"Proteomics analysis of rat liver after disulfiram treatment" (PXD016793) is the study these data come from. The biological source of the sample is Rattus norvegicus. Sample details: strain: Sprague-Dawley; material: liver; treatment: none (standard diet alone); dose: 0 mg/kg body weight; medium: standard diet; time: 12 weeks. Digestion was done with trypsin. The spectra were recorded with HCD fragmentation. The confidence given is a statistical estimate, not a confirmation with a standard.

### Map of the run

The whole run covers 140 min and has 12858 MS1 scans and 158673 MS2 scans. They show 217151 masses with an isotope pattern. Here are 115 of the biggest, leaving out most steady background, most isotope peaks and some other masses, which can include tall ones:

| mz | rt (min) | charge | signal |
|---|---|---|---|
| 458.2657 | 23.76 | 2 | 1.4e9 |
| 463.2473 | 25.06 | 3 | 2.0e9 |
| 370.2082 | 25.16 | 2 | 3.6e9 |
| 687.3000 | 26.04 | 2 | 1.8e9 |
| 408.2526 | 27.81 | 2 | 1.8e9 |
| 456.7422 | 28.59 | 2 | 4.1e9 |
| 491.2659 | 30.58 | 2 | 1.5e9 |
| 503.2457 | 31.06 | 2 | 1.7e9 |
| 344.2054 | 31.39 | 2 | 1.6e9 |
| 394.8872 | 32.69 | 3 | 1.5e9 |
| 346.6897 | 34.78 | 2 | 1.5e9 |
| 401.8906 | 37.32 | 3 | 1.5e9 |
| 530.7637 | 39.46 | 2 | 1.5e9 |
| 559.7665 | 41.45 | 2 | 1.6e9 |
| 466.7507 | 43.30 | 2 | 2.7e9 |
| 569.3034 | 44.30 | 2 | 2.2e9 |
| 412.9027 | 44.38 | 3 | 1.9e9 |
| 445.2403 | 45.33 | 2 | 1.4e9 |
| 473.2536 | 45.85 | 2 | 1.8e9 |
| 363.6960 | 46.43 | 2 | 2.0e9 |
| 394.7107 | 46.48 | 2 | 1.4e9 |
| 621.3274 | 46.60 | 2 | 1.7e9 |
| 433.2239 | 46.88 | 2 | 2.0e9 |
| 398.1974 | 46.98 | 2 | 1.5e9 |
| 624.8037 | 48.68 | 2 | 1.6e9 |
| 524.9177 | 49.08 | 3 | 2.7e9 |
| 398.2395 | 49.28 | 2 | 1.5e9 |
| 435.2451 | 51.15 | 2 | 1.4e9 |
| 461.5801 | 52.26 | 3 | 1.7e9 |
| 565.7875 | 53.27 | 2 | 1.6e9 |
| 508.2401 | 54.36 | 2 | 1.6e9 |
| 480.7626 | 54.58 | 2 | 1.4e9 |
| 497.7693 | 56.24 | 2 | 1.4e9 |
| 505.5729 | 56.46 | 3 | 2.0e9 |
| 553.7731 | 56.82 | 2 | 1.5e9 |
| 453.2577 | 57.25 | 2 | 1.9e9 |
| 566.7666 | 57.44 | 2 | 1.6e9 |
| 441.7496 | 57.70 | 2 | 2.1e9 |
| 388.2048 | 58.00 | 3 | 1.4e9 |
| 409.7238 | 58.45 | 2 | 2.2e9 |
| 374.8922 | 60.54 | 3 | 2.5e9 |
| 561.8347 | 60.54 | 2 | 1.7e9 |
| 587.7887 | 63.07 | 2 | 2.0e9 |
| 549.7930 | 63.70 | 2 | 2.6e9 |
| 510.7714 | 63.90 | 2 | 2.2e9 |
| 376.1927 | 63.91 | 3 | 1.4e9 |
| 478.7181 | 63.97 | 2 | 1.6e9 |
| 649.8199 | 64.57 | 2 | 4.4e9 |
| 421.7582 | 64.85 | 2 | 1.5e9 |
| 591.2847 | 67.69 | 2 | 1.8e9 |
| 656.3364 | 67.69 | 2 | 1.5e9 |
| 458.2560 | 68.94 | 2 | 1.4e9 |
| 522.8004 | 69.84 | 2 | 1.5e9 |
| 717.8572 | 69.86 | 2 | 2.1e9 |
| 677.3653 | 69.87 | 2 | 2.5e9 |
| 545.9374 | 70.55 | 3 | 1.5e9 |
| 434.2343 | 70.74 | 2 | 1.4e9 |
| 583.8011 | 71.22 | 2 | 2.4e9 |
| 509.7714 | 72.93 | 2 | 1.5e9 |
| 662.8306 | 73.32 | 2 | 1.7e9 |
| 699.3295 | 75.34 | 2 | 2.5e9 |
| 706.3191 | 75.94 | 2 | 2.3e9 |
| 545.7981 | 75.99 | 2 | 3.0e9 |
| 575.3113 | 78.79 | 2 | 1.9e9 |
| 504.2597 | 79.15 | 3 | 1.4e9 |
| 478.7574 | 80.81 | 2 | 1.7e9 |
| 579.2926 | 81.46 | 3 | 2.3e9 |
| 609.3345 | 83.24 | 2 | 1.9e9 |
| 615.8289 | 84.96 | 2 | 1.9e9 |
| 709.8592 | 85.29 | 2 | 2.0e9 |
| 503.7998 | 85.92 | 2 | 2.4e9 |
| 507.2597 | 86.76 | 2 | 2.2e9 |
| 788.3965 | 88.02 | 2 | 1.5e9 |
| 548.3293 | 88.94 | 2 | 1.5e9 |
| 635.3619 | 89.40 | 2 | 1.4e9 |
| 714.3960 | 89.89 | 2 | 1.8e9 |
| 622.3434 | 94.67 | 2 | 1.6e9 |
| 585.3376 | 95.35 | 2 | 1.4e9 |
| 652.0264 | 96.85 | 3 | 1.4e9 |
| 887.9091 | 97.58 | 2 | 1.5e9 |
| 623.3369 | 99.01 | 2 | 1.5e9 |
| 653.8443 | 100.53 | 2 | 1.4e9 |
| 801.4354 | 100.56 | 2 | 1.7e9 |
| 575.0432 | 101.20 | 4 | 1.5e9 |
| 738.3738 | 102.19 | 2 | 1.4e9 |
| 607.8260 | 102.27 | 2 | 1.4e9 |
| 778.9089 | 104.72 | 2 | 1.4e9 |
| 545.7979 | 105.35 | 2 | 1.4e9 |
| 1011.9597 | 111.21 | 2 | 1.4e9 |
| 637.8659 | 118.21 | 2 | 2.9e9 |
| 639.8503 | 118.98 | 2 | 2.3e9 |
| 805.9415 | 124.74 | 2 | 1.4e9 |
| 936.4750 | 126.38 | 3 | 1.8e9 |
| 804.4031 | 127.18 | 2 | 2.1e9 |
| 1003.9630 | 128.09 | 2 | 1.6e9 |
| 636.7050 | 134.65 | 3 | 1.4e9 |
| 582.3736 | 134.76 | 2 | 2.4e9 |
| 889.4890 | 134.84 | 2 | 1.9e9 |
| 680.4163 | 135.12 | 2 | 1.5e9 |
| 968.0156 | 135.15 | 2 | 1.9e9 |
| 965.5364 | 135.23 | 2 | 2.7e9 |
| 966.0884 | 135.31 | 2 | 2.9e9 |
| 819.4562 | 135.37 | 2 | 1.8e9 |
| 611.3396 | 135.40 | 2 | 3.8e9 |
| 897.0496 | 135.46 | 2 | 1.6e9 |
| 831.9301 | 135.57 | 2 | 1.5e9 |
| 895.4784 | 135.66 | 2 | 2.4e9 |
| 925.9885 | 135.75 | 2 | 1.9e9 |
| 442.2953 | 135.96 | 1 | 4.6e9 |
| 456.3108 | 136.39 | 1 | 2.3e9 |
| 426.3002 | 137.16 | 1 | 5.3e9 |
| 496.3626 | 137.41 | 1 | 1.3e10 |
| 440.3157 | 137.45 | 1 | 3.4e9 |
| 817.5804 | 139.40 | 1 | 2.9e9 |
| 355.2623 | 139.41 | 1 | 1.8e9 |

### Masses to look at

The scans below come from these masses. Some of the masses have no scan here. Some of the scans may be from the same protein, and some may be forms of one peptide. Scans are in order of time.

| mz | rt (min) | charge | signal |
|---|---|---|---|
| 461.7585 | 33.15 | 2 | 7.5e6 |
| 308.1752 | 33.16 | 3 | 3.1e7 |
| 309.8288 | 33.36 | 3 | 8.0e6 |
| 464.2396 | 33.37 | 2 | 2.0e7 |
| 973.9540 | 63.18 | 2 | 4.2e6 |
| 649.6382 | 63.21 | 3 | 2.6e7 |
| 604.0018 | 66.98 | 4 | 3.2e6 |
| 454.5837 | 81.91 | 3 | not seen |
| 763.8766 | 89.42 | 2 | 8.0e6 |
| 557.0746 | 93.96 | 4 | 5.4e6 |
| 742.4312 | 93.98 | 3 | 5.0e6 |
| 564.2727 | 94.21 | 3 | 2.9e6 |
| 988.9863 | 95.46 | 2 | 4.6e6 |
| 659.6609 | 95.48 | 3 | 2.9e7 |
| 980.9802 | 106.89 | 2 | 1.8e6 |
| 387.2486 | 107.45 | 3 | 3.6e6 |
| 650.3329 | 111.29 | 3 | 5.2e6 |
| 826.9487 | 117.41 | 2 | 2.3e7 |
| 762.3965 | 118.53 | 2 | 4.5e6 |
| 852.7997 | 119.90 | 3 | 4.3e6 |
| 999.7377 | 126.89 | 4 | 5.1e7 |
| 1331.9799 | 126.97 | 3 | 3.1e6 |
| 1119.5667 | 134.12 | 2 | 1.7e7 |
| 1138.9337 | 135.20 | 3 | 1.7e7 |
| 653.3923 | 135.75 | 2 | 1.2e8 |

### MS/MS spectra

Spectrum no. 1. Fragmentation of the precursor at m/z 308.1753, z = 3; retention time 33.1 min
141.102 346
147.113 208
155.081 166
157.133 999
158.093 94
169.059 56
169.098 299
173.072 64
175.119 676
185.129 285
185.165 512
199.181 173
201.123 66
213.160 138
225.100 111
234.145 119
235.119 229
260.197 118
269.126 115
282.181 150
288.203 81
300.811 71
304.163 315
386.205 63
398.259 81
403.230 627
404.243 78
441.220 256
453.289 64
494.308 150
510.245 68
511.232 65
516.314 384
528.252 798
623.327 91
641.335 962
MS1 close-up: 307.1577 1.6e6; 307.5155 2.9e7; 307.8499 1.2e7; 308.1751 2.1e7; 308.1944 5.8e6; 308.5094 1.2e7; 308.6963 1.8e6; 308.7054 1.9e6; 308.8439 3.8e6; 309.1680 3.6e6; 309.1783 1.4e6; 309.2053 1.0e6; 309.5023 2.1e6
Assignments: internal AI-CO at 157.13 | y5 at 641.34 | y4 at 528.25 | y1 at 175.12 | a2 at 141.10 | y2 at 304.16 | b2 at 169.10 | internal AI at 185.13 | y3 at 441.22 | b3 at 282.18 | internal SH at 225.10 | y1-NH3 at 158.09 | y5-H2O at 623.33 | y4-H2O at 510.25 | internal LS at 201.12 | y4-NH3 at 511.23
Match: PAILSHER (firm, 99%)

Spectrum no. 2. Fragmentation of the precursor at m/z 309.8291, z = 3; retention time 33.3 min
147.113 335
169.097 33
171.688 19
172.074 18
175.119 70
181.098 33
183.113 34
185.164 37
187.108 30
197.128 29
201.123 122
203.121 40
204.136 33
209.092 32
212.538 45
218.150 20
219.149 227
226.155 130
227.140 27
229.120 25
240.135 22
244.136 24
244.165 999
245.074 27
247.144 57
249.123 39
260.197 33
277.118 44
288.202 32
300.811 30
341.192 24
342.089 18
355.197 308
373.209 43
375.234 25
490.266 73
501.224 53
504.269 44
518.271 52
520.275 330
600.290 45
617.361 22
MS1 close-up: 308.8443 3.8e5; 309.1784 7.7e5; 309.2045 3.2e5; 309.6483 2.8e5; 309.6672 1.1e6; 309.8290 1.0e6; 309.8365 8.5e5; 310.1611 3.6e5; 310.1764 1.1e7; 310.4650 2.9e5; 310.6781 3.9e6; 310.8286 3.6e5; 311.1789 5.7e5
Assignments: y1 at 147.11 | y4 at 501.22 | y5 at 600.29 | y2 at 204.14 | a2 at 187.11 | y3 at 341.19
Match: VDLVC(+57.02)HGK (good, 90%)

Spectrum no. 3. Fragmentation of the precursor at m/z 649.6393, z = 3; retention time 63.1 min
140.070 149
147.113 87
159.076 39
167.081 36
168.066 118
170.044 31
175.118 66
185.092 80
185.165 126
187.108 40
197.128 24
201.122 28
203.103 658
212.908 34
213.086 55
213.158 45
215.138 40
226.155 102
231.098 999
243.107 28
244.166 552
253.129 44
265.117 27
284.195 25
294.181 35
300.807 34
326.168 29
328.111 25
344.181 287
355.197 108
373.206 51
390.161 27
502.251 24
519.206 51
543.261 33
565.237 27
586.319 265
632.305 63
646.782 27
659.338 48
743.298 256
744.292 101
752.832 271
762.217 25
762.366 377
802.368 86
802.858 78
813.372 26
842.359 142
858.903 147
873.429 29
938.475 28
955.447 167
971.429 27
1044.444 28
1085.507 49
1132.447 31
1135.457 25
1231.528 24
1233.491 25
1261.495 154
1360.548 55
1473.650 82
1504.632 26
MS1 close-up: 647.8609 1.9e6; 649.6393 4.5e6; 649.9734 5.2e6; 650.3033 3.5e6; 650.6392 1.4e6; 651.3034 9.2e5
Assignments: b2 at 231.10 | a2 at 203.10 | y2 at 244.17 | y6 at 762.37 | b3 at 344.18 | y13^2 at 752.83 | y15^2 at 858.90 | internal IV-CO at 185.17 | y3-H2O at 355.20 | y2-H2O at 226.16 | y1 at 147.11 | y14^2 at 802.37 | b2-H2O at 213.09 | y3 at 373.21 | internal PYEE at 519.21 | internal IV at 213.16 | y3^2 at 187.11 | b3-H2O at 326.17 | internal VP at 197.13 | y4 at 502.25
Match: TEIVPDRDGSDPYEEPK (firm, 99%)

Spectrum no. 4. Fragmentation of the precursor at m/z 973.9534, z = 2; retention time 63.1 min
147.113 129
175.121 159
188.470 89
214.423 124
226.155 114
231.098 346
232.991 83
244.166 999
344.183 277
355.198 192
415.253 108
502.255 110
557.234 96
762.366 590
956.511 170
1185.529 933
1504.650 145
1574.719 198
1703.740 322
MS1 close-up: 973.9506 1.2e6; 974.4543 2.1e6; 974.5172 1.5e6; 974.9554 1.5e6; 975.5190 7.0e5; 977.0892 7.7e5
The same neutral mass as scan 3, at another charge and at about the same time. The peaks in common include scan 3's b2, b3, y1, y2, y4 and y6.
Assignments: y2 at 244.17 | b11 at 1185.53 | y6 at 762.37 | b2 at 231.10 | b15 at 1703.74 | b3 at 344.18 | b14 at 1574.72 | y3-H2O at 355.20 | y13 at 1504.65 | y1 at 147.11 | y2-H2O at 226.16 | y4 at 502.26
Match: TEIVPDRDGSDPYEEPK (firm, 99%)

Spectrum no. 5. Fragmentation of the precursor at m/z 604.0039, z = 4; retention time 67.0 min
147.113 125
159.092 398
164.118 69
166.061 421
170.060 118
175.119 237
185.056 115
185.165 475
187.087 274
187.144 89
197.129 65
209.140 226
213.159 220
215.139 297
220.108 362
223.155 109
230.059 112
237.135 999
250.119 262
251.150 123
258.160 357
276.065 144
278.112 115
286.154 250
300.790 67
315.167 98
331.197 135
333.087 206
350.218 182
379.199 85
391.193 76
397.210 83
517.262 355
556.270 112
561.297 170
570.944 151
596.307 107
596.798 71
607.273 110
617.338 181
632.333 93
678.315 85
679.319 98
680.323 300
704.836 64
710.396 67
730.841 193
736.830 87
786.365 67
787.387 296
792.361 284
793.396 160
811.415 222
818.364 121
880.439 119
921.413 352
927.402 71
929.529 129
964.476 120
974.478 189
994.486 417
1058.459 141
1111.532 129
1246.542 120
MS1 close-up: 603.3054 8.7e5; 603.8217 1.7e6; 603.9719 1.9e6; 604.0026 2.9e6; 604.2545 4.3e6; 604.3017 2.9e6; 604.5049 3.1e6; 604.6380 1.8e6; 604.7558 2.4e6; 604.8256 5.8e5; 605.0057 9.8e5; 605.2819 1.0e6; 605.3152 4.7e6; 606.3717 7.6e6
Assignments: imm W at 159.09 | a2 at 258.16 | b2 at 286.15 | y1 at 175.12 | y7 at 811.42 | internal C(+57.02)DG at 333.09 | y8 at 974.48 | y5 at 617.34 | y7-H2O at 793.40 | y9 at 1111.53 | y13^2 at 818.36 | y9^2 at 556.27 | y11^2 at 679.32 | y12^2 at 736.83 | y7-H2O^2 at 397.21 | y10-H2O^2 at 596.80 | y13-CH4SO^2 at 786.37 | y12-CH4SO^2 at 704.84
Match: VWC(+57.02)DGC(+57.02)YDM(+15.99)VHYGHSNQLR (firm, 99%)
Apparently also in the isolation window: VHITLSTHEC(+57.02)AGLSER, charge 3, m/z 603.97; its peaks: b2 at 237.14 | b3 at 350.22 | y3 at 391.19 | y5 at 561.30 | y6 at 632.33 | y7 at 792.36 | y9 at 1058.46 | y11 at 1246.54

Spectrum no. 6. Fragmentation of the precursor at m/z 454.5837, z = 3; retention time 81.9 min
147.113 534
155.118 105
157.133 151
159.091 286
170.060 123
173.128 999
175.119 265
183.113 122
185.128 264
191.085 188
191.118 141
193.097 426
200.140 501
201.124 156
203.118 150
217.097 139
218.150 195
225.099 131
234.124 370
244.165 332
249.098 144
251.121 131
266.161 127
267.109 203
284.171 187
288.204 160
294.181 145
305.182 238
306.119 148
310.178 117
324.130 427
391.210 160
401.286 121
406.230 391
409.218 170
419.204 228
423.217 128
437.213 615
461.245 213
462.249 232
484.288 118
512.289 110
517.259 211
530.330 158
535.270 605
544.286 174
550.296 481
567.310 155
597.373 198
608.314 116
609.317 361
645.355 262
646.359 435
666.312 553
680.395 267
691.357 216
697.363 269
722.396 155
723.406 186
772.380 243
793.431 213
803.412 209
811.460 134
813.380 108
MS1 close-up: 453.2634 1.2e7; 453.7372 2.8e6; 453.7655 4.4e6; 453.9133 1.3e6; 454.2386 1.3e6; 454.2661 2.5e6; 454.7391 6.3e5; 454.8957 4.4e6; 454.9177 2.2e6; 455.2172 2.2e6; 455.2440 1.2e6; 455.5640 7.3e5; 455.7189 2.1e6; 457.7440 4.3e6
Assignments: y1 at 147.11 | imm W at 159.09 | y2 at 294.18 | y3^2 at 183.11 | b10^2 at 608.31 | y4 at 512.29
Match: WLHKDVAFAFK (tentative, 45%)
Apparently also in the isolation window: EHGLIFMETSAK, charge 3, m/z 454.90; its peaks: y2 at 218.15 | b2 at 267.11 | y3 at 305.18 | b3 at 324.13 | y4 at 406.23 | b4 at 437.21 | y5 at 535.27 | b5 at 550.30 | y6 at 666.31 | b6 at 697.36 | y7 at 813.38

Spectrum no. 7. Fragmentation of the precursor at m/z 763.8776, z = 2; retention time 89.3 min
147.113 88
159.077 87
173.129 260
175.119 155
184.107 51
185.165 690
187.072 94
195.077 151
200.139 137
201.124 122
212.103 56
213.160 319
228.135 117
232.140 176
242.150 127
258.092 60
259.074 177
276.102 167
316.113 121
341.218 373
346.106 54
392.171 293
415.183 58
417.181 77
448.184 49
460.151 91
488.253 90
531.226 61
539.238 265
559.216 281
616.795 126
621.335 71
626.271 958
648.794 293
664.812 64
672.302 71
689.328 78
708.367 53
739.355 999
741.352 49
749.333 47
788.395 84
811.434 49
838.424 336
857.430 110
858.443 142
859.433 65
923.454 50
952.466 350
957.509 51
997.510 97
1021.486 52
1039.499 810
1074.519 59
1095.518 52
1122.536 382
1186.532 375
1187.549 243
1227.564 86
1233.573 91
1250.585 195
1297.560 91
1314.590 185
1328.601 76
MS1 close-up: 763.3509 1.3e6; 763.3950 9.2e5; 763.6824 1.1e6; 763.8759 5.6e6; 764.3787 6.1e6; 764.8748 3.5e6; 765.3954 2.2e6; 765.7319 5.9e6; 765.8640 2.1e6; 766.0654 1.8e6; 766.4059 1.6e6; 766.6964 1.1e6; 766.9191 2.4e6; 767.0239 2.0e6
Assignments: y6 at 739.36 | y5 at 626.27 | y9 at 1039.50 | a2 at 185.17 | y10-CH4SO at 1122.54 | y10 at 1186.53 | b3 at 341.22 | y8 at 952.47 | y7 at 838.42 | b2 at 213.16 | y11-H2O^2 at 648.79 | y3 at 392.17 | y4 at 539.24 | internal LS-CO at 173.13 | y11 at 1314.59 | y2 at 232.14 | internal QM(+15.99) at 276.10 | y1 at 175.12 | internal IQ at 242.15 | internal LS at 201.12 | y11-NH3 at 1297.56 | b4 at 488.25 | b7 at 788.40 | b6 at 689.33 | b6-NH3 at 672.30 | y9-H2O at 1021.49 | internal M(+15.99)SNV at 448.18
Match: VIQM(+15.99)SNVLSFC(+57.02)GR (firm, 99%)

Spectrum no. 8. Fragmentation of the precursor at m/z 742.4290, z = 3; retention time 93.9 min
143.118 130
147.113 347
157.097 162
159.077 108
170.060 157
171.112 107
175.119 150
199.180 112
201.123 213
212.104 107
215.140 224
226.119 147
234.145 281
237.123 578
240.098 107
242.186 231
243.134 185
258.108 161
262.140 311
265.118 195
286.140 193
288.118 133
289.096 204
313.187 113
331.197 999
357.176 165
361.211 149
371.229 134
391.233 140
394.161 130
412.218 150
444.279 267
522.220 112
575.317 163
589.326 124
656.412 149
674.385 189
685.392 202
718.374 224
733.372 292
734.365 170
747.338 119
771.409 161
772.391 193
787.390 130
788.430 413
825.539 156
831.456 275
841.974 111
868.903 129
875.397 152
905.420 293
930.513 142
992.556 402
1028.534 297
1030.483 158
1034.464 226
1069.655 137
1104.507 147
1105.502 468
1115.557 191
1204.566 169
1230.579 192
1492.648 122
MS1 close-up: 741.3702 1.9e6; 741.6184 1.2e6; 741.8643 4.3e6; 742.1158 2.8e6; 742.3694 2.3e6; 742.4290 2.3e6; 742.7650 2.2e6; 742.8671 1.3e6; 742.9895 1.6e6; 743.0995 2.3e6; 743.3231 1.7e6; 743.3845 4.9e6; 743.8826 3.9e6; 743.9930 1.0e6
Assignments: y3 at 331.20 | y19^2 at 992.56 | y1 at 147.11 | b9 at 1028.53 | y2 at 234.15 | y4 at 444.28 | b2 at 242.19 | y3-H2O^2 at 157.10 | y11 at 1069.66 | b3 at 371.23 | y3-H2O at 313.19 | b16^2 at 841.97
Match: LKEATIQEDKGATAILVLPSK (good, 90%)

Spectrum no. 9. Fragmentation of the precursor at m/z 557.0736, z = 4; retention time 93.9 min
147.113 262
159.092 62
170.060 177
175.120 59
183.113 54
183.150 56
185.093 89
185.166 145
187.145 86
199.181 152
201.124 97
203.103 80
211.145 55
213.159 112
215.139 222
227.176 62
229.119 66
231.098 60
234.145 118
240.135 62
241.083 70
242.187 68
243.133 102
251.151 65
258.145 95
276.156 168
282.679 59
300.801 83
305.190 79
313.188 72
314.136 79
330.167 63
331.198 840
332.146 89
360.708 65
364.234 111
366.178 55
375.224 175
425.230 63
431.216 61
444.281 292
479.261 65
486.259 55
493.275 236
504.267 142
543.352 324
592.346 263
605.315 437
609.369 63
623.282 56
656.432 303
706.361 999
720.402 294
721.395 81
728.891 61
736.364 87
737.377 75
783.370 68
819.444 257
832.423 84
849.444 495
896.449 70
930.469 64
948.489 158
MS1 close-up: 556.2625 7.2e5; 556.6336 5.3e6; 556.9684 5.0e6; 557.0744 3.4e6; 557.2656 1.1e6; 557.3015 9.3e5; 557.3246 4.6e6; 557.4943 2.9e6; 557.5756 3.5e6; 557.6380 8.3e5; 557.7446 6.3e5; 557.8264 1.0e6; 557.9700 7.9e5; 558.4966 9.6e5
Same neutral mass as scan 8, at another charge and at about the same time. Shared peaks include scan 8's b2, y1, y2, y3 and y4.
Assignments: y3 at 331.20 | y5 at 543.35 | y6 at 656.43 | y4 at 444.28 | y1 at 147.11 | y2 at 234.15 | y3-H2O at 313.19 | b2 at 242.19 | b14^2 at 728.89 | b14^3 at 486.26
Match: LKEATIQEDKGATAILVLPSK (good, 90%)
Apparently also in the isolation window: LLHEVQELTTEVEK, charge 3, m/z 556.63; its peaks: b2 at 227.18 | y2 at 276.16 | b3 at 364.23 | y3 at 375.22 | b4 at 493.28 | y4 at 504.27 | b5 at 592.35 | y5 at 605.32 | y6 at 706.36 | b6 at 720.40 | y7 at 819.44 | b7 at 849.44 | y8 at 948.49

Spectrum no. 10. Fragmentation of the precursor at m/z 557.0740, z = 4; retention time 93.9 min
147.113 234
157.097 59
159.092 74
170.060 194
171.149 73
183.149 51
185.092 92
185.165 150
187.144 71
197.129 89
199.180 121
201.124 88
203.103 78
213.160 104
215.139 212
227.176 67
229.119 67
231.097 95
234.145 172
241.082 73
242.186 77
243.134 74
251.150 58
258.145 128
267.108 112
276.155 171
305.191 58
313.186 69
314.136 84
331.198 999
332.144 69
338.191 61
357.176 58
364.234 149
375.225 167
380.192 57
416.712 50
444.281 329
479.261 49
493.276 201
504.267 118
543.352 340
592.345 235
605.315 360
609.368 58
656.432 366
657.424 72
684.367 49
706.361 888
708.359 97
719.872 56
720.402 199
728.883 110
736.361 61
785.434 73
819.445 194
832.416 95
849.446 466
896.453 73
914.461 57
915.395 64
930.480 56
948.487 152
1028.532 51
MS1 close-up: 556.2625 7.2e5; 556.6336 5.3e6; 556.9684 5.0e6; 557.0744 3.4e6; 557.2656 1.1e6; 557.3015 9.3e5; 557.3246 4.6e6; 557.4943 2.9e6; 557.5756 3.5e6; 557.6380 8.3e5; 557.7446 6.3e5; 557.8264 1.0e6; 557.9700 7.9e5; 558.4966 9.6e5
The same precursor as scan 9 and at about the same time. The peaks in common include scan 9's b2, b14^2, y1, y2, y3, y4, y5 and y6.
Assignments: y3 at 331.20 | y6 at 656.43 | y5 at 543.35 | y4 at 444.28 | y1 at 147.11 | y2 at 234.15 | b14^2 at 728.88 | b2 at 242.19 | b15^2 at 785.43 | y3-H2O at 313.19 | y3-H2O^2 at 157.10 | b14-H2O^2 at 719.87 | b9 at 1028.53 | b13-H2O^2 at 684.37
Match: LKEATIQEDKGATAILVLPSK (good, 90%)
Apparently also in the isolation window: LLHEVQELTTEVEK, charge 3, m/z 556.63; its peaks: b2 at 227.18 | y2 at 276.16 | b3 at 364.23 | y3 at 375.23 | b4 at 493.28 | y4 at 504.27 | b5 at 592.35 | y5 at 605.32 | y6 at 706.36 | b6 at 720.40 | y7 at 819.45 | b7 at 849.45 | y8 at 948.49

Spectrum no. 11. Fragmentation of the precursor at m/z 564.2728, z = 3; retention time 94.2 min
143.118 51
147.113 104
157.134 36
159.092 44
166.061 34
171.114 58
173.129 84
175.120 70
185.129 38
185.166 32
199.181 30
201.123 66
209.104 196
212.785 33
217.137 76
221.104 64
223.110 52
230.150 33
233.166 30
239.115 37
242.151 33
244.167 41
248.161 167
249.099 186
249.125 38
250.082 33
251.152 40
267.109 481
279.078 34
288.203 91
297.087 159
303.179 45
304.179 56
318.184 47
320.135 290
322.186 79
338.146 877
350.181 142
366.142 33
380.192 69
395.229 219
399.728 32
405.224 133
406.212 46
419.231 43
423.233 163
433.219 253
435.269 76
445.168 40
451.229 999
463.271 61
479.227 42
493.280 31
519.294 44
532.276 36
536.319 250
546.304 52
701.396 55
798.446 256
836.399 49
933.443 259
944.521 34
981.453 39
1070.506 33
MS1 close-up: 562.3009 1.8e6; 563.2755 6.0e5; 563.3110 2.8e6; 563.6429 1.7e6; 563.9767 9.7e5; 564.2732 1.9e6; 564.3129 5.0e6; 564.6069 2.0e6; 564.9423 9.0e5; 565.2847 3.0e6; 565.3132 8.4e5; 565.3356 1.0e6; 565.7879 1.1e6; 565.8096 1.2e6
Assignments: y8 at 933.44 | a2 at 173.13 | y1 at 175.12 | b2 at 201.12 | y7 at 836.40 | y2 at 303.18 | y9 at 1070.51
Match: LSLC(+57.02)FHPPGYSEQR (fair, 70%)

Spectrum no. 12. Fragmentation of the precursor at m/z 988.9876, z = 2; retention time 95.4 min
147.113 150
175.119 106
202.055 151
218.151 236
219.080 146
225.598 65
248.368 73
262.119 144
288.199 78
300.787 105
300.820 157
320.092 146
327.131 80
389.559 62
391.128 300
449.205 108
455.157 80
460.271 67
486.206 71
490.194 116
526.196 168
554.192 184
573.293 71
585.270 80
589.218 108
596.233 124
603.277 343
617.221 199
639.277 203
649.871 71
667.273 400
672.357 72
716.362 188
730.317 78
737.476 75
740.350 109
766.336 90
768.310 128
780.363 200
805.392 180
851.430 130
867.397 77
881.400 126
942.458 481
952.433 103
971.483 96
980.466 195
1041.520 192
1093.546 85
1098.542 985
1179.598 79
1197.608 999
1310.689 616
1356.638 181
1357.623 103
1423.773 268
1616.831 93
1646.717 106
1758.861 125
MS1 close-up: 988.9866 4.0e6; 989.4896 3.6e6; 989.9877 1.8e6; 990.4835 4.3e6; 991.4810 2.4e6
Assignments: y11 at 1197.61 | y10 at 1098.54 | y12 at 1310.69 | y8 at 942.46 | b6 at 667.27 | b6-CH4SO at 603.28 | b4 at 391.13 | y13 at 1423.77 | y2 at 218.15 | a6 at 639.28 | b7 at 780.36 | precursor-NH3^2 at 980.47 | y9 at 1041.52 | b7-CH4SO at 716.36 | b5 at 554.19 | y7 at 805.39 | a5 at 526.20 | y1 at 147.11 | internal M(+15.99)GD at 320.09 | b2 at 219.08 | y15^2 at 851.43 | y16 at 1758.86 | b5-CH4SO at 490.19 | internal GDYL at 449.21 | b15 at 1646.72 | b4-CH4SO at 327.13 | y11-H2O at 1179.60 | y4 at 460.27
Match: AM(+15.99)GDYLIVGVHTDEEIAK (firm, 99%)

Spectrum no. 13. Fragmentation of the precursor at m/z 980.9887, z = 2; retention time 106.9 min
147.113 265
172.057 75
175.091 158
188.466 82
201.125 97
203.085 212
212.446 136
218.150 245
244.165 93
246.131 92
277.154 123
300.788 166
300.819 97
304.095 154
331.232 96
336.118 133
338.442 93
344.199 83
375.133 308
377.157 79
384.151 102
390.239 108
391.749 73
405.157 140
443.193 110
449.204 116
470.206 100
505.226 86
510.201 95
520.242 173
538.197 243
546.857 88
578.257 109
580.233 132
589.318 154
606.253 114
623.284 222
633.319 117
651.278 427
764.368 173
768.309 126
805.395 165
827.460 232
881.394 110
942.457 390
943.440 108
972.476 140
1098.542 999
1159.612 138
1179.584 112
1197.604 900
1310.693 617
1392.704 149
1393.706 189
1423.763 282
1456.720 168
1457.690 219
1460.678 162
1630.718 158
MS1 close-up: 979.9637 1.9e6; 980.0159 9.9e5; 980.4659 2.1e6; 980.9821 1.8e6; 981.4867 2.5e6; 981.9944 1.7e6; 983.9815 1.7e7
Against scan 12, the neutral mass is about 16.00 Da lighter. Recurring here: scan 12's y1, y2, y7, y8, y10, y11, y12 and y13. Moved by the same mass: scan 12's b2 to 203.09, b4 to 375.13, b5 to 538.20, b6 to 651.28, b7 to 764.37.
Assignments: y10 at 1098.54 | y11 at 1197.60 | y12 at 1310.69 | b6 at 651.28 | y8 at 942.46 | b4 at 375.13 | y13 at 1423.76 | y1 at 147.11 | y2 at 218.15 | b5 at 538.20 | a6 at 623.28 | b2 at 203.09 | b7 at 764.37 | y7 at 805.40 | b15 at 1630.72 | a2 at 175.09 | internal MGD at 304.10 | y5 at 589.32 | precursor-NH3^2 at 972.48 | internal GDY at 336.12 | internal YL at 277.15 | internal GDYL at 449.20 | y11-H2O at 1179.58 | internal YLI at 390.24 | y2-NH3 at 201.13 | y3 at 331.23 | a5 at 510.20
Match: AMGDYLIVGVHTDEEIAK (firm, 99%)

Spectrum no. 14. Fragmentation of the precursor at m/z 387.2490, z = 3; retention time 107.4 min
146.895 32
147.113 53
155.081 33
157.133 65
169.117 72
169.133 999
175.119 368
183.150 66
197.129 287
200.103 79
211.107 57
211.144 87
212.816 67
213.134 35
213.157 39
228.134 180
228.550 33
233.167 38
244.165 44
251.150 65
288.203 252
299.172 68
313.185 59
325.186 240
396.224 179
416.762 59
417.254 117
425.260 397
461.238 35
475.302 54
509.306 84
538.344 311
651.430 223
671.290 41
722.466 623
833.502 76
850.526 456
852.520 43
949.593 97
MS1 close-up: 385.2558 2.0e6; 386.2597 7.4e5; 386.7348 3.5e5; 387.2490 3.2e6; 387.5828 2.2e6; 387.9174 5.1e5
Assignments: internal PV-CO at 169.13 | y6 at 722.47 | y7 at 850.53 | y3 at 425.26 | y1 at 175.12 | y4 at 538.34 | internal PV at 197.13 | y2 at 288.20 | internal PVQ at 325.19 | y5 at 651.43 | internal VQ at 228.13 | internal PVQA at 396.22 | y7-NH3^2 at 417.25 | y8 at 949.59 | b2 at 211.14 | b5 at 509.31 | internal QA at 200.10 | y7-NH3 at 833.50 | internal VQA at 299.17 | a2 at 183.15 | internal LH at 251.15 | internal QAL at 313.19 | y8^2 at 475.30 | y3^2 at 213.13
Match: IPVQALLHLR (firm, 99%)

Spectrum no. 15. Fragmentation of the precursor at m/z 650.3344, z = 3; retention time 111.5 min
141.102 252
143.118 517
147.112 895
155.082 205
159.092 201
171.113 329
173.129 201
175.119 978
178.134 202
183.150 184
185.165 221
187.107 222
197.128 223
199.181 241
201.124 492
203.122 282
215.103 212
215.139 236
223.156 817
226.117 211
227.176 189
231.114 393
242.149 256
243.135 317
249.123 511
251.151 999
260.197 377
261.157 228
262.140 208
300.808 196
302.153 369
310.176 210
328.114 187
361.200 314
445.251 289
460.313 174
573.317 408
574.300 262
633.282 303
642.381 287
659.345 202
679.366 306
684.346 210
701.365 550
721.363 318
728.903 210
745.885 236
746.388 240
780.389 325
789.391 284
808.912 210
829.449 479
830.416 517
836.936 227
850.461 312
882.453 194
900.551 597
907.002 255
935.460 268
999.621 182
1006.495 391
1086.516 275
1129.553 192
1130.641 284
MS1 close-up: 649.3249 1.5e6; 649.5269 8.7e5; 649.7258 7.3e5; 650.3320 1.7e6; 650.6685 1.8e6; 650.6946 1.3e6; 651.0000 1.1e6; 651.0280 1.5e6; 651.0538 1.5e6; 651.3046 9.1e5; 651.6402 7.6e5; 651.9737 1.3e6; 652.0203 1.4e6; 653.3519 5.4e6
Assignments: y1 at 175.12 | y6 at 701.37 | y7 at 830.42 | y5 at 573.32 | b4^2 at 231.11 | b9 at 1006.50 | b6 at 721.36 | y4 at 445.25 | b8 at 935.46 | b5 at 574.30 | y6-NH3 at 684.35 | y10 at 1129.55
Match: HPPELFVDALEQQAQAR (firm, 99%)

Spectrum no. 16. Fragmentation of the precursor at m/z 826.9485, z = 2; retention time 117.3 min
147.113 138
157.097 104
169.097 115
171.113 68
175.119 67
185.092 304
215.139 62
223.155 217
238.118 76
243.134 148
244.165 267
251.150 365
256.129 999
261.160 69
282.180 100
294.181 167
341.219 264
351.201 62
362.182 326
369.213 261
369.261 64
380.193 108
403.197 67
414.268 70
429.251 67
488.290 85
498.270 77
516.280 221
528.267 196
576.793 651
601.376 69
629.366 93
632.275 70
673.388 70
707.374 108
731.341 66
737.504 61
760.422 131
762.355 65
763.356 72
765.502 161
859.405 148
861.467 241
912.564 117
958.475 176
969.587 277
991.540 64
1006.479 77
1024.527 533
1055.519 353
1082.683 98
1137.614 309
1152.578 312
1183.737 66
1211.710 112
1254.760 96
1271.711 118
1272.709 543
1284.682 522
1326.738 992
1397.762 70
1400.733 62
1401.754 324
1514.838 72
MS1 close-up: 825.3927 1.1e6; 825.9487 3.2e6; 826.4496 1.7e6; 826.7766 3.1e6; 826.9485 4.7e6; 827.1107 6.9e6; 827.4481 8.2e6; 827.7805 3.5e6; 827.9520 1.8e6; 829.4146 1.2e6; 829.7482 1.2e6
Assignments: b3 at 256.13 | y10 at 1024.53 | y12 at 1284.68 | y11 at 1137.61 | b2 at 185.09 | y2 at 244.17 | a4 at 341.22 | b4 at 369.21 | y9 at 861.47 | b5 at 516.28 | y1 at 147.11 | y8 at 760.42 | a2 at 157.10 | internal PAI at 282.18 | b6 at 629.37 | a5 at 488.29 | b5-H2O at 498.27 | b3-H2O at 238.12 | y7 at 673.39 | y13 at 1397.76 | y4 at 414.27 | internal PAIF at 429.25 | b4-H2O at 351.20
Match: SPAIFIYTSGTTGLPK (firm, 99%)

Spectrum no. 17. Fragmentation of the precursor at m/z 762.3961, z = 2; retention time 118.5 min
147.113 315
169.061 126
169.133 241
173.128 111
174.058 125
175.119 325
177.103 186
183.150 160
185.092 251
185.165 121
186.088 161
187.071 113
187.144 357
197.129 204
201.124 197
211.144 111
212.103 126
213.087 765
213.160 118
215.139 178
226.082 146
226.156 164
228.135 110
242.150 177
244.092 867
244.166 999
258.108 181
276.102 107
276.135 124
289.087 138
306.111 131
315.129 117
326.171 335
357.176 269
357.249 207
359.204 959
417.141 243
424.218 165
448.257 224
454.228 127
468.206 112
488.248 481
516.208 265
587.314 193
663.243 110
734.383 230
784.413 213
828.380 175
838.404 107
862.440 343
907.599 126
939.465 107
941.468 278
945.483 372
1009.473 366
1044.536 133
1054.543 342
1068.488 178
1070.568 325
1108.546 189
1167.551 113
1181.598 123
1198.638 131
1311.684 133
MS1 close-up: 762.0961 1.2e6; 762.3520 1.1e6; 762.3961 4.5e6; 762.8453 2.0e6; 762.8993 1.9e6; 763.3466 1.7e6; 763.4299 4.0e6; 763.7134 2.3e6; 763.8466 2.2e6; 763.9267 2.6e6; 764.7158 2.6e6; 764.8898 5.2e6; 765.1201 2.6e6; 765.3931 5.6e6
Assignments: y2 at 244.17 | b2 at 213.09 | b3 at 326.17 | y9 at 1070.57 | y1 at 147.11 | internal DLQ at 357.18 | a2 at 185.09 | y3 at 357.25 | b9 at 1068.49 | y2-H2O at 226.16 | y10 at 1198.64 | b4 at 454.23 | y10-NH3 at 1181.60 | b10 at 1167.55
Match: PDLQENLEEVLPK (good, 90%)

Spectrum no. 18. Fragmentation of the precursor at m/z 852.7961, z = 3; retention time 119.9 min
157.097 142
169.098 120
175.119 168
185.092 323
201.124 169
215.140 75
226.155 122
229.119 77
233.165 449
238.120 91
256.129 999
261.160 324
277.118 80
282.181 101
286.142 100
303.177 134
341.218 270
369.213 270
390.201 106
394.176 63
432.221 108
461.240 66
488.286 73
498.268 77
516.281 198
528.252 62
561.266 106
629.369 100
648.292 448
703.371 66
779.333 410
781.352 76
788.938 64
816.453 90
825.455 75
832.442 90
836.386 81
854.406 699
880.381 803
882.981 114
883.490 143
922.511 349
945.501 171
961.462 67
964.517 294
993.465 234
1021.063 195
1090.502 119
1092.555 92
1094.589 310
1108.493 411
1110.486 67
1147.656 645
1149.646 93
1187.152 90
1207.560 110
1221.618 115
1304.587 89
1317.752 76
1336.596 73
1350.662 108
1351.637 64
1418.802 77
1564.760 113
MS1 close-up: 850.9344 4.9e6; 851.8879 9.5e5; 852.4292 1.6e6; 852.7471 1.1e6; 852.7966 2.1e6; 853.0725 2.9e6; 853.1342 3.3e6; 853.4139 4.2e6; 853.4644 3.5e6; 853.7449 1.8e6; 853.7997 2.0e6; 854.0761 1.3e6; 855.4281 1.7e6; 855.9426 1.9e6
Relative to scan 16, the neutral mass is about 903.48 Da heavier. The peaks in common include scan 16's b2, b3, b4, b5 and b6. Shifted by that mass: scan 16's y2 to 1147.66 (y10 here), y4 to 1317.75 (y12 here).
Assignments: b3 at 256.13 | y10 at 1147.66 | y8 at 922.51 | b2 at 185.09 | y20^2 at 1094.59 | y18^2 at 964.52 | a4 at 341.22 | b4 at 369.21 | b5 at 516.28 | y19^2 at 1021.06 | y1 at 175.12 | y17^2 isotope at 883.49 | a2 at 157.10 | b12-H2O at 1221.62 | y17^2 at 882.98 | internal PAI at 282.18 | b6 at 629.37 | b3-H2O at 238.12 | b5-H2O at 498.27 | y13 at 1418.80 | y12 at 1317.75 | y7 at 825.46 | a5 at 488.29 | y15^2 at 788.94 | y4 at 528.25
Match: SPAIFIYTSGTTGLPKPAILSHER (firm, 99%)

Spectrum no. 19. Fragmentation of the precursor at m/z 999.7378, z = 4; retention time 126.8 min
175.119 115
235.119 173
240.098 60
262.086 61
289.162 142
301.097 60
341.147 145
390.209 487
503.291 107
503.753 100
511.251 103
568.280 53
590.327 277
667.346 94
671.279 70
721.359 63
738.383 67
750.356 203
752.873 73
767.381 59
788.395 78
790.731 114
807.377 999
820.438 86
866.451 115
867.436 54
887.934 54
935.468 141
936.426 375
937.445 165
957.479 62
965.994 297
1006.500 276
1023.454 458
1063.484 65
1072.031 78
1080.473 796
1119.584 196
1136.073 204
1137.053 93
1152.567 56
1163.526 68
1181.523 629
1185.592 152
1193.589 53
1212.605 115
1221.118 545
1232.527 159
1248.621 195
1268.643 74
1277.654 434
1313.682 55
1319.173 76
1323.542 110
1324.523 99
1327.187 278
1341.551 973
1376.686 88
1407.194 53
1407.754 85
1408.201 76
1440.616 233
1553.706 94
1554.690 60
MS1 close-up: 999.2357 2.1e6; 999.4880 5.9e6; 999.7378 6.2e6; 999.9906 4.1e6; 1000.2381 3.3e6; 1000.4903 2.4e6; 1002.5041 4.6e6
Assignments: y7 at 807.38 | y12 at 1341.55 | y10 at 1080.47 | y11 at 1181.52 | b22^2 at 1221.12 | y3 at 390.21 | y9 at 1023.45 | b23^2 at 1277.65 | y8 at 936.43 | b17^2 at 965.99 | b24^2 at 1327.19 | y5 at 590.33 | b9 at 1006.50 | y13 at 1440.62 | b20^2 at 1136.07 | y6 at 750.36 | b10 at 1119.58 | b11 at 1248.62 | b2 at 235.12 | b21^2 at 1185.59 | internal PDQ at 341.15 | y2 at 289.16 | b8 at 935.47 | b22-NH3^2 at 1212.61 | y1 at 175.12 | b21^3 at 790.73 | y12-H2O at 1323.54 | y4 at 503.29 | internal PDQVA at 511.25 | b9^2 at 503.75 | y12-NH3 at 1324.52 | y14 at 1553.71 | y21-H2O^2 at 1137.05 | b12 at 1376.69 | b7 at 820.44 | b14^2 at 788.40 | b19^2 at 1072.03 | b23-H2O^2 at 1268.64 | b13^2 at 752.87 | y12^2 at 671.28 | b6 at 721.36 | b17-NH3^2 at 957.48 | internal C(+57.02)T at 262.09 | b16^2 at 887.93 | b25^2 at 1407.19
Match: HPPELFVDALEQQAQARPDQVALVC(+57.02)TGSEGC(+57.02)SITNR at M+2 (firm, 99%)

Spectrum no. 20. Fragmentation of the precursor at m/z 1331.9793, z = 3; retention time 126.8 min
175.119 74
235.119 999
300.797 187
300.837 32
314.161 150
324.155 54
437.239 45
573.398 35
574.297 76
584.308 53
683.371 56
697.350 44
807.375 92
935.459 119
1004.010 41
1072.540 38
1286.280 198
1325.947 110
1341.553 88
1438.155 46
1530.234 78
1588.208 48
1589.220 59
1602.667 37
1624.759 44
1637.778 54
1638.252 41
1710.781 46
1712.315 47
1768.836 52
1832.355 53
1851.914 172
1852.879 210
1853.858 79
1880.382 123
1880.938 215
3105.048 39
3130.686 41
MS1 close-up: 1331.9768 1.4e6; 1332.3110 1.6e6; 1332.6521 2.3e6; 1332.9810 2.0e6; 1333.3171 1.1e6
Compared with scan 15, the neutral mass is about 2044.93 Da heavier. The peaks in common include that scan's b5, b8 and y1.
Assignments: b2 at 235.12 | b3-H2O at 314.16 | y34^2 at 1880.38 | b8 at 935.46 | y7 at 807.38 | y12 at 1341.55 | y28^2 at 1530.23 | b5 at 574.30 | y1 at 175.12 | internal PPELFV at 683.37 | internal PPE at 324.16 | internal PPELF at 584.31 | y26^2 at 1438.16 | internal PPEL at 437.24 | y15 at 1624.76
Match: HPPELFVDALEQQAQARPDQVALVC(+57.02)TGSEGC(+57.02)SITNR (tentative, 60%)

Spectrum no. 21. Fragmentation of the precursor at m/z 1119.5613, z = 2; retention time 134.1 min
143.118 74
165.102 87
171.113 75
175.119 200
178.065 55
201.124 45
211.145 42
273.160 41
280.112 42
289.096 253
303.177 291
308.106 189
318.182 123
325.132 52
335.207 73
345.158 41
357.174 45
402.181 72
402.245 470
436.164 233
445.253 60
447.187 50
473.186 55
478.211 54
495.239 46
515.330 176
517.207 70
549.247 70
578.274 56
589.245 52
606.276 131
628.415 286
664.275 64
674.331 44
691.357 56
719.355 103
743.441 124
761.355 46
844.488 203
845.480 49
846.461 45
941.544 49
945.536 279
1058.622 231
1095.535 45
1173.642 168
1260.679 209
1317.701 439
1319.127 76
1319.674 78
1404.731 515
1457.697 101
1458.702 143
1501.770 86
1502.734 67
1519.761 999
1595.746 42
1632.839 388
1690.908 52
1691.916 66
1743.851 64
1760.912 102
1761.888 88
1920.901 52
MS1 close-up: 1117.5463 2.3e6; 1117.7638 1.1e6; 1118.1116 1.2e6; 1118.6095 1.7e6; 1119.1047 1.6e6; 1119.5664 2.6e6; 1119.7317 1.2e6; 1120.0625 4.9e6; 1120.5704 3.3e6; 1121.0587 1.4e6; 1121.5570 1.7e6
Assignments: y14 at 1519.76 | y13 at 1404.73 | y3 at 402.25 | y12 at 1317.70 | y15 at 1632.84 | y2 at 303.18 | y5 at 628.42 | y8 at 945.54 | internal C(+57.02)Q at 289.10 | internal FC(+57.02)Q at 436.16 | y9 at 1058.62 | y11 at 1260.68 | y7 at 844.49 | y1 at 175.12 | internal FC(+57.02) at 308.11 | y4 at 515.33 | y10 at 1173.64 | b5 at 606.28 | y6 at 743.44 | b3 at 318.18 | b6 at 719.36 | y16 at 1760.91 | b2 at 171.11 | a2 at 143.12 | internal C(+57.02)QI at 402.18 | internal IFC(+57.02)Q at 549.25 | internal C(+57.02)QID at 517.21 | y14-NH3 at 1502.73 | a5 at 578.27 | a6 at 691.36 | b4 at 478.21 | b5-NH3 at 589.25 | internal QID at 357.17 | internal FC(+57.02)-CO at 280.11
Match: GIFC(+57.02)QIDSGSDLTTDLIVQR (firm, 99%)

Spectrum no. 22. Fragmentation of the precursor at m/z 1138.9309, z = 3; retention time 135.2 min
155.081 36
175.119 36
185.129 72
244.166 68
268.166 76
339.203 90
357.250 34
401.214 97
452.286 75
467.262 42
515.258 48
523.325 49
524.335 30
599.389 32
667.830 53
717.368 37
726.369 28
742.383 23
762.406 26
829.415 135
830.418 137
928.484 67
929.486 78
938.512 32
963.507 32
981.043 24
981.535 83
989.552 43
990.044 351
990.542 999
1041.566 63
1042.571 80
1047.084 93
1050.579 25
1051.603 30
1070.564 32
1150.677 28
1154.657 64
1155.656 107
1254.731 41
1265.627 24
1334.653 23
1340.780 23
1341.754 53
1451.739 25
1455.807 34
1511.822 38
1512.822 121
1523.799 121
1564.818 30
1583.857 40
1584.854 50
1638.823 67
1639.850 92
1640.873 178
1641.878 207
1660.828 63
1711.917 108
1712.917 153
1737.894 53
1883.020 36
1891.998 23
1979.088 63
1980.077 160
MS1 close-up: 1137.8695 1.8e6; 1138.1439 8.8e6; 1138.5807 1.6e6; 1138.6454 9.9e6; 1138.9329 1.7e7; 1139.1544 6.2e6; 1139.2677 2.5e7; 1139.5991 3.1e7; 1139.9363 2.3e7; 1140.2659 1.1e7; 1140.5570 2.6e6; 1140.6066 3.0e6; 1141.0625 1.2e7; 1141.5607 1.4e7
Assignments: y13 at 1523.80 | y2 at 244.17 | y14 at 1638.82 | y15 at 1737.89 | b14-H2O^2 at 667.83 | b15-H2O^2 at 717.37 | y3 at 357.25 | b9 at 963.51 | b16 at 1564.82 | b15^2 at 726.37 | y13^2 at 762.41 | b15 at 1451.74 | b13 at 1265.63 | b19 at 1892.00 | b14-H2O at 1334.65
Match: GMPLLHSVQSSGASVLIVDPDLQENLEEVLPK (good, 90%)

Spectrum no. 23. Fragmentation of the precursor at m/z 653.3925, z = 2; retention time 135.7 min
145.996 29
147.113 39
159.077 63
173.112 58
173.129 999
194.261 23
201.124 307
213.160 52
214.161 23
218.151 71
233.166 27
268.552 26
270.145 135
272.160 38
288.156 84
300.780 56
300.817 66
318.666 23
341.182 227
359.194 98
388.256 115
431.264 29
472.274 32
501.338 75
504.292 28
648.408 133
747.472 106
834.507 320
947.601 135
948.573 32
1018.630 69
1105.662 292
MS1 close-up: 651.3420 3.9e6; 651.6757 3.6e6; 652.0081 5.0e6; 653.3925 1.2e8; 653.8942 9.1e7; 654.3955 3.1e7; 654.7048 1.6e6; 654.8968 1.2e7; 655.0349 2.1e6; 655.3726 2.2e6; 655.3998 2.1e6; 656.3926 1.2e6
Assignments: a2 at 173.13 | y8 at 834.51 | b2 at 201.12 | y11 at 1105.66 | b4-H2O at 341.18 | y9 at 947.60 | b3-H2O at 270.15 | y6 at 648.41 | y4 at 388.26 | y7 at 747.47 | b4 at 359.19 | b3 at 288.16 | y5 at 501.34 | y2 at 218.15 | y10 at 1018.63 | internal SA at 159.08 | y1 at 147.11 | internal ISA at 272.16 | b5 at 472.27 | internal FLGL at 431.26
Match: SISALSVFLGLAK (firm, 99%)

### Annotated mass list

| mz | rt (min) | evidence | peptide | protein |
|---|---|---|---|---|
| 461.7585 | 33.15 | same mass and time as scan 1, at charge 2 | PAILSHER | Slc27a5 |
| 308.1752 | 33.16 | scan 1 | PAILSHER | Slc27a5 |
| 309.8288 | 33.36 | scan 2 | VDLVC(+57.02)HGK | Pcyt2 |
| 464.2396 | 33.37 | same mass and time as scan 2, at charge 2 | VDLVC(+57.02)HGK | Pcyt2 |
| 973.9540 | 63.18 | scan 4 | TEIVPDRDGSDPYEEPK | Pcyt2 |
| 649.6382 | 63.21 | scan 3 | TEIVPDRDGSDPYEEPK | Pcyt2 |
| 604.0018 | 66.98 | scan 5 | VWC(+57.02)DGC(+57.02)YDM(+15.99)VHYGHSNQLR | Pcyt2 |
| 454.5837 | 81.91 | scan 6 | WLHKDVAFAFK (only a guess) | Slc27a5, if the peptide is right |
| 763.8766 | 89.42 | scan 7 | VIQM(+15.99)SNVLSFC(+57.02)GR | Slc27a5 |
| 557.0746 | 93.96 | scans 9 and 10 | LKEATIQEDKGATAILVLPSK | Slc27a5 |
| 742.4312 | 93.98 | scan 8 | LKEATIQEDKGATAILVLPSK | Slc27a5 |
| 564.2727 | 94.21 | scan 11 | LSLC(+57.02)FHPPGYSEQR (uncertain) | Gnl1, if the peptide is right |
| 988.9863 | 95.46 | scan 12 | AM(+15.99)GDYLIVGVHTDEEIAK | Pcyt2 |
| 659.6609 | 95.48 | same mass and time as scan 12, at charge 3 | AM(+15.99)GDYLIVGVHTDEEIAK | Pcyt2 |
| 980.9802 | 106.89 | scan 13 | AMGDYLIVGVHTDEEIAK | Pcyt2 |
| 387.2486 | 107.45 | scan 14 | IPVQALLHLR | Gnl1 |
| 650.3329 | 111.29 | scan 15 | HPPELFVDALEQQAQAR | Slc27a5 |
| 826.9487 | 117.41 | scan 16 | SPAIFIYTSGTTGLPK | Slc27a5 |
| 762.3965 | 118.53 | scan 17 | PDLQENLEEVLPK | Slc27a5 |
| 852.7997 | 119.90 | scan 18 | SPAIFIYTSGTTGLPKPAILSHER | Slc27a5 |
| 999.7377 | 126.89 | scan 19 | HPPELFVDALEQQAQARPDQVALVC(+57.02)TGSEGC(+57.02)SITNR at M+2 | Slc27a5 |
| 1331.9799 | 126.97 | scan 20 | HPPELFVDALEQQAQARPDQVALVC(+57.02)TGSEGC(+57.02)SITNR (uncertain) | Slc27a5, if the peptide is right |
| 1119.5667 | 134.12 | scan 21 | GIFC(+57.02)QIDSGSDLTTDLIVQR | Pcyt2 |
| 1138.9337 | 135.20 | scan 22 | GMPLLHSVQSSGASVLIVDPDLQENLEEVLPK | Slc27a5 |
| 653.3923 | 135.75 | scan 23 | SISALSVFLGLAK | Slc27a5 |

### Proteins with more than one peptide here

- Scans 1, 7, 8, 9, 10, 15, 16, 17, 18, 19, 22 and 23: 10 peptides of Long-chain fatty acid transport protein 5 (Slc27a5, Q9ES38). These scans cover residues 111-146, 163-196, 210-241 and 288-324 of its 690 residues. Scans 6 and 20 may belong here too.
- Scans 2, 3, 4, 5, 12, 13 and 21: 5 peptides of Ethanolamine-phosphate cytidylyltransferase (Pcyt2, O88637). These scans cover residues 25-43, 47-64, 320-344 and 347-366 of its 404 residues.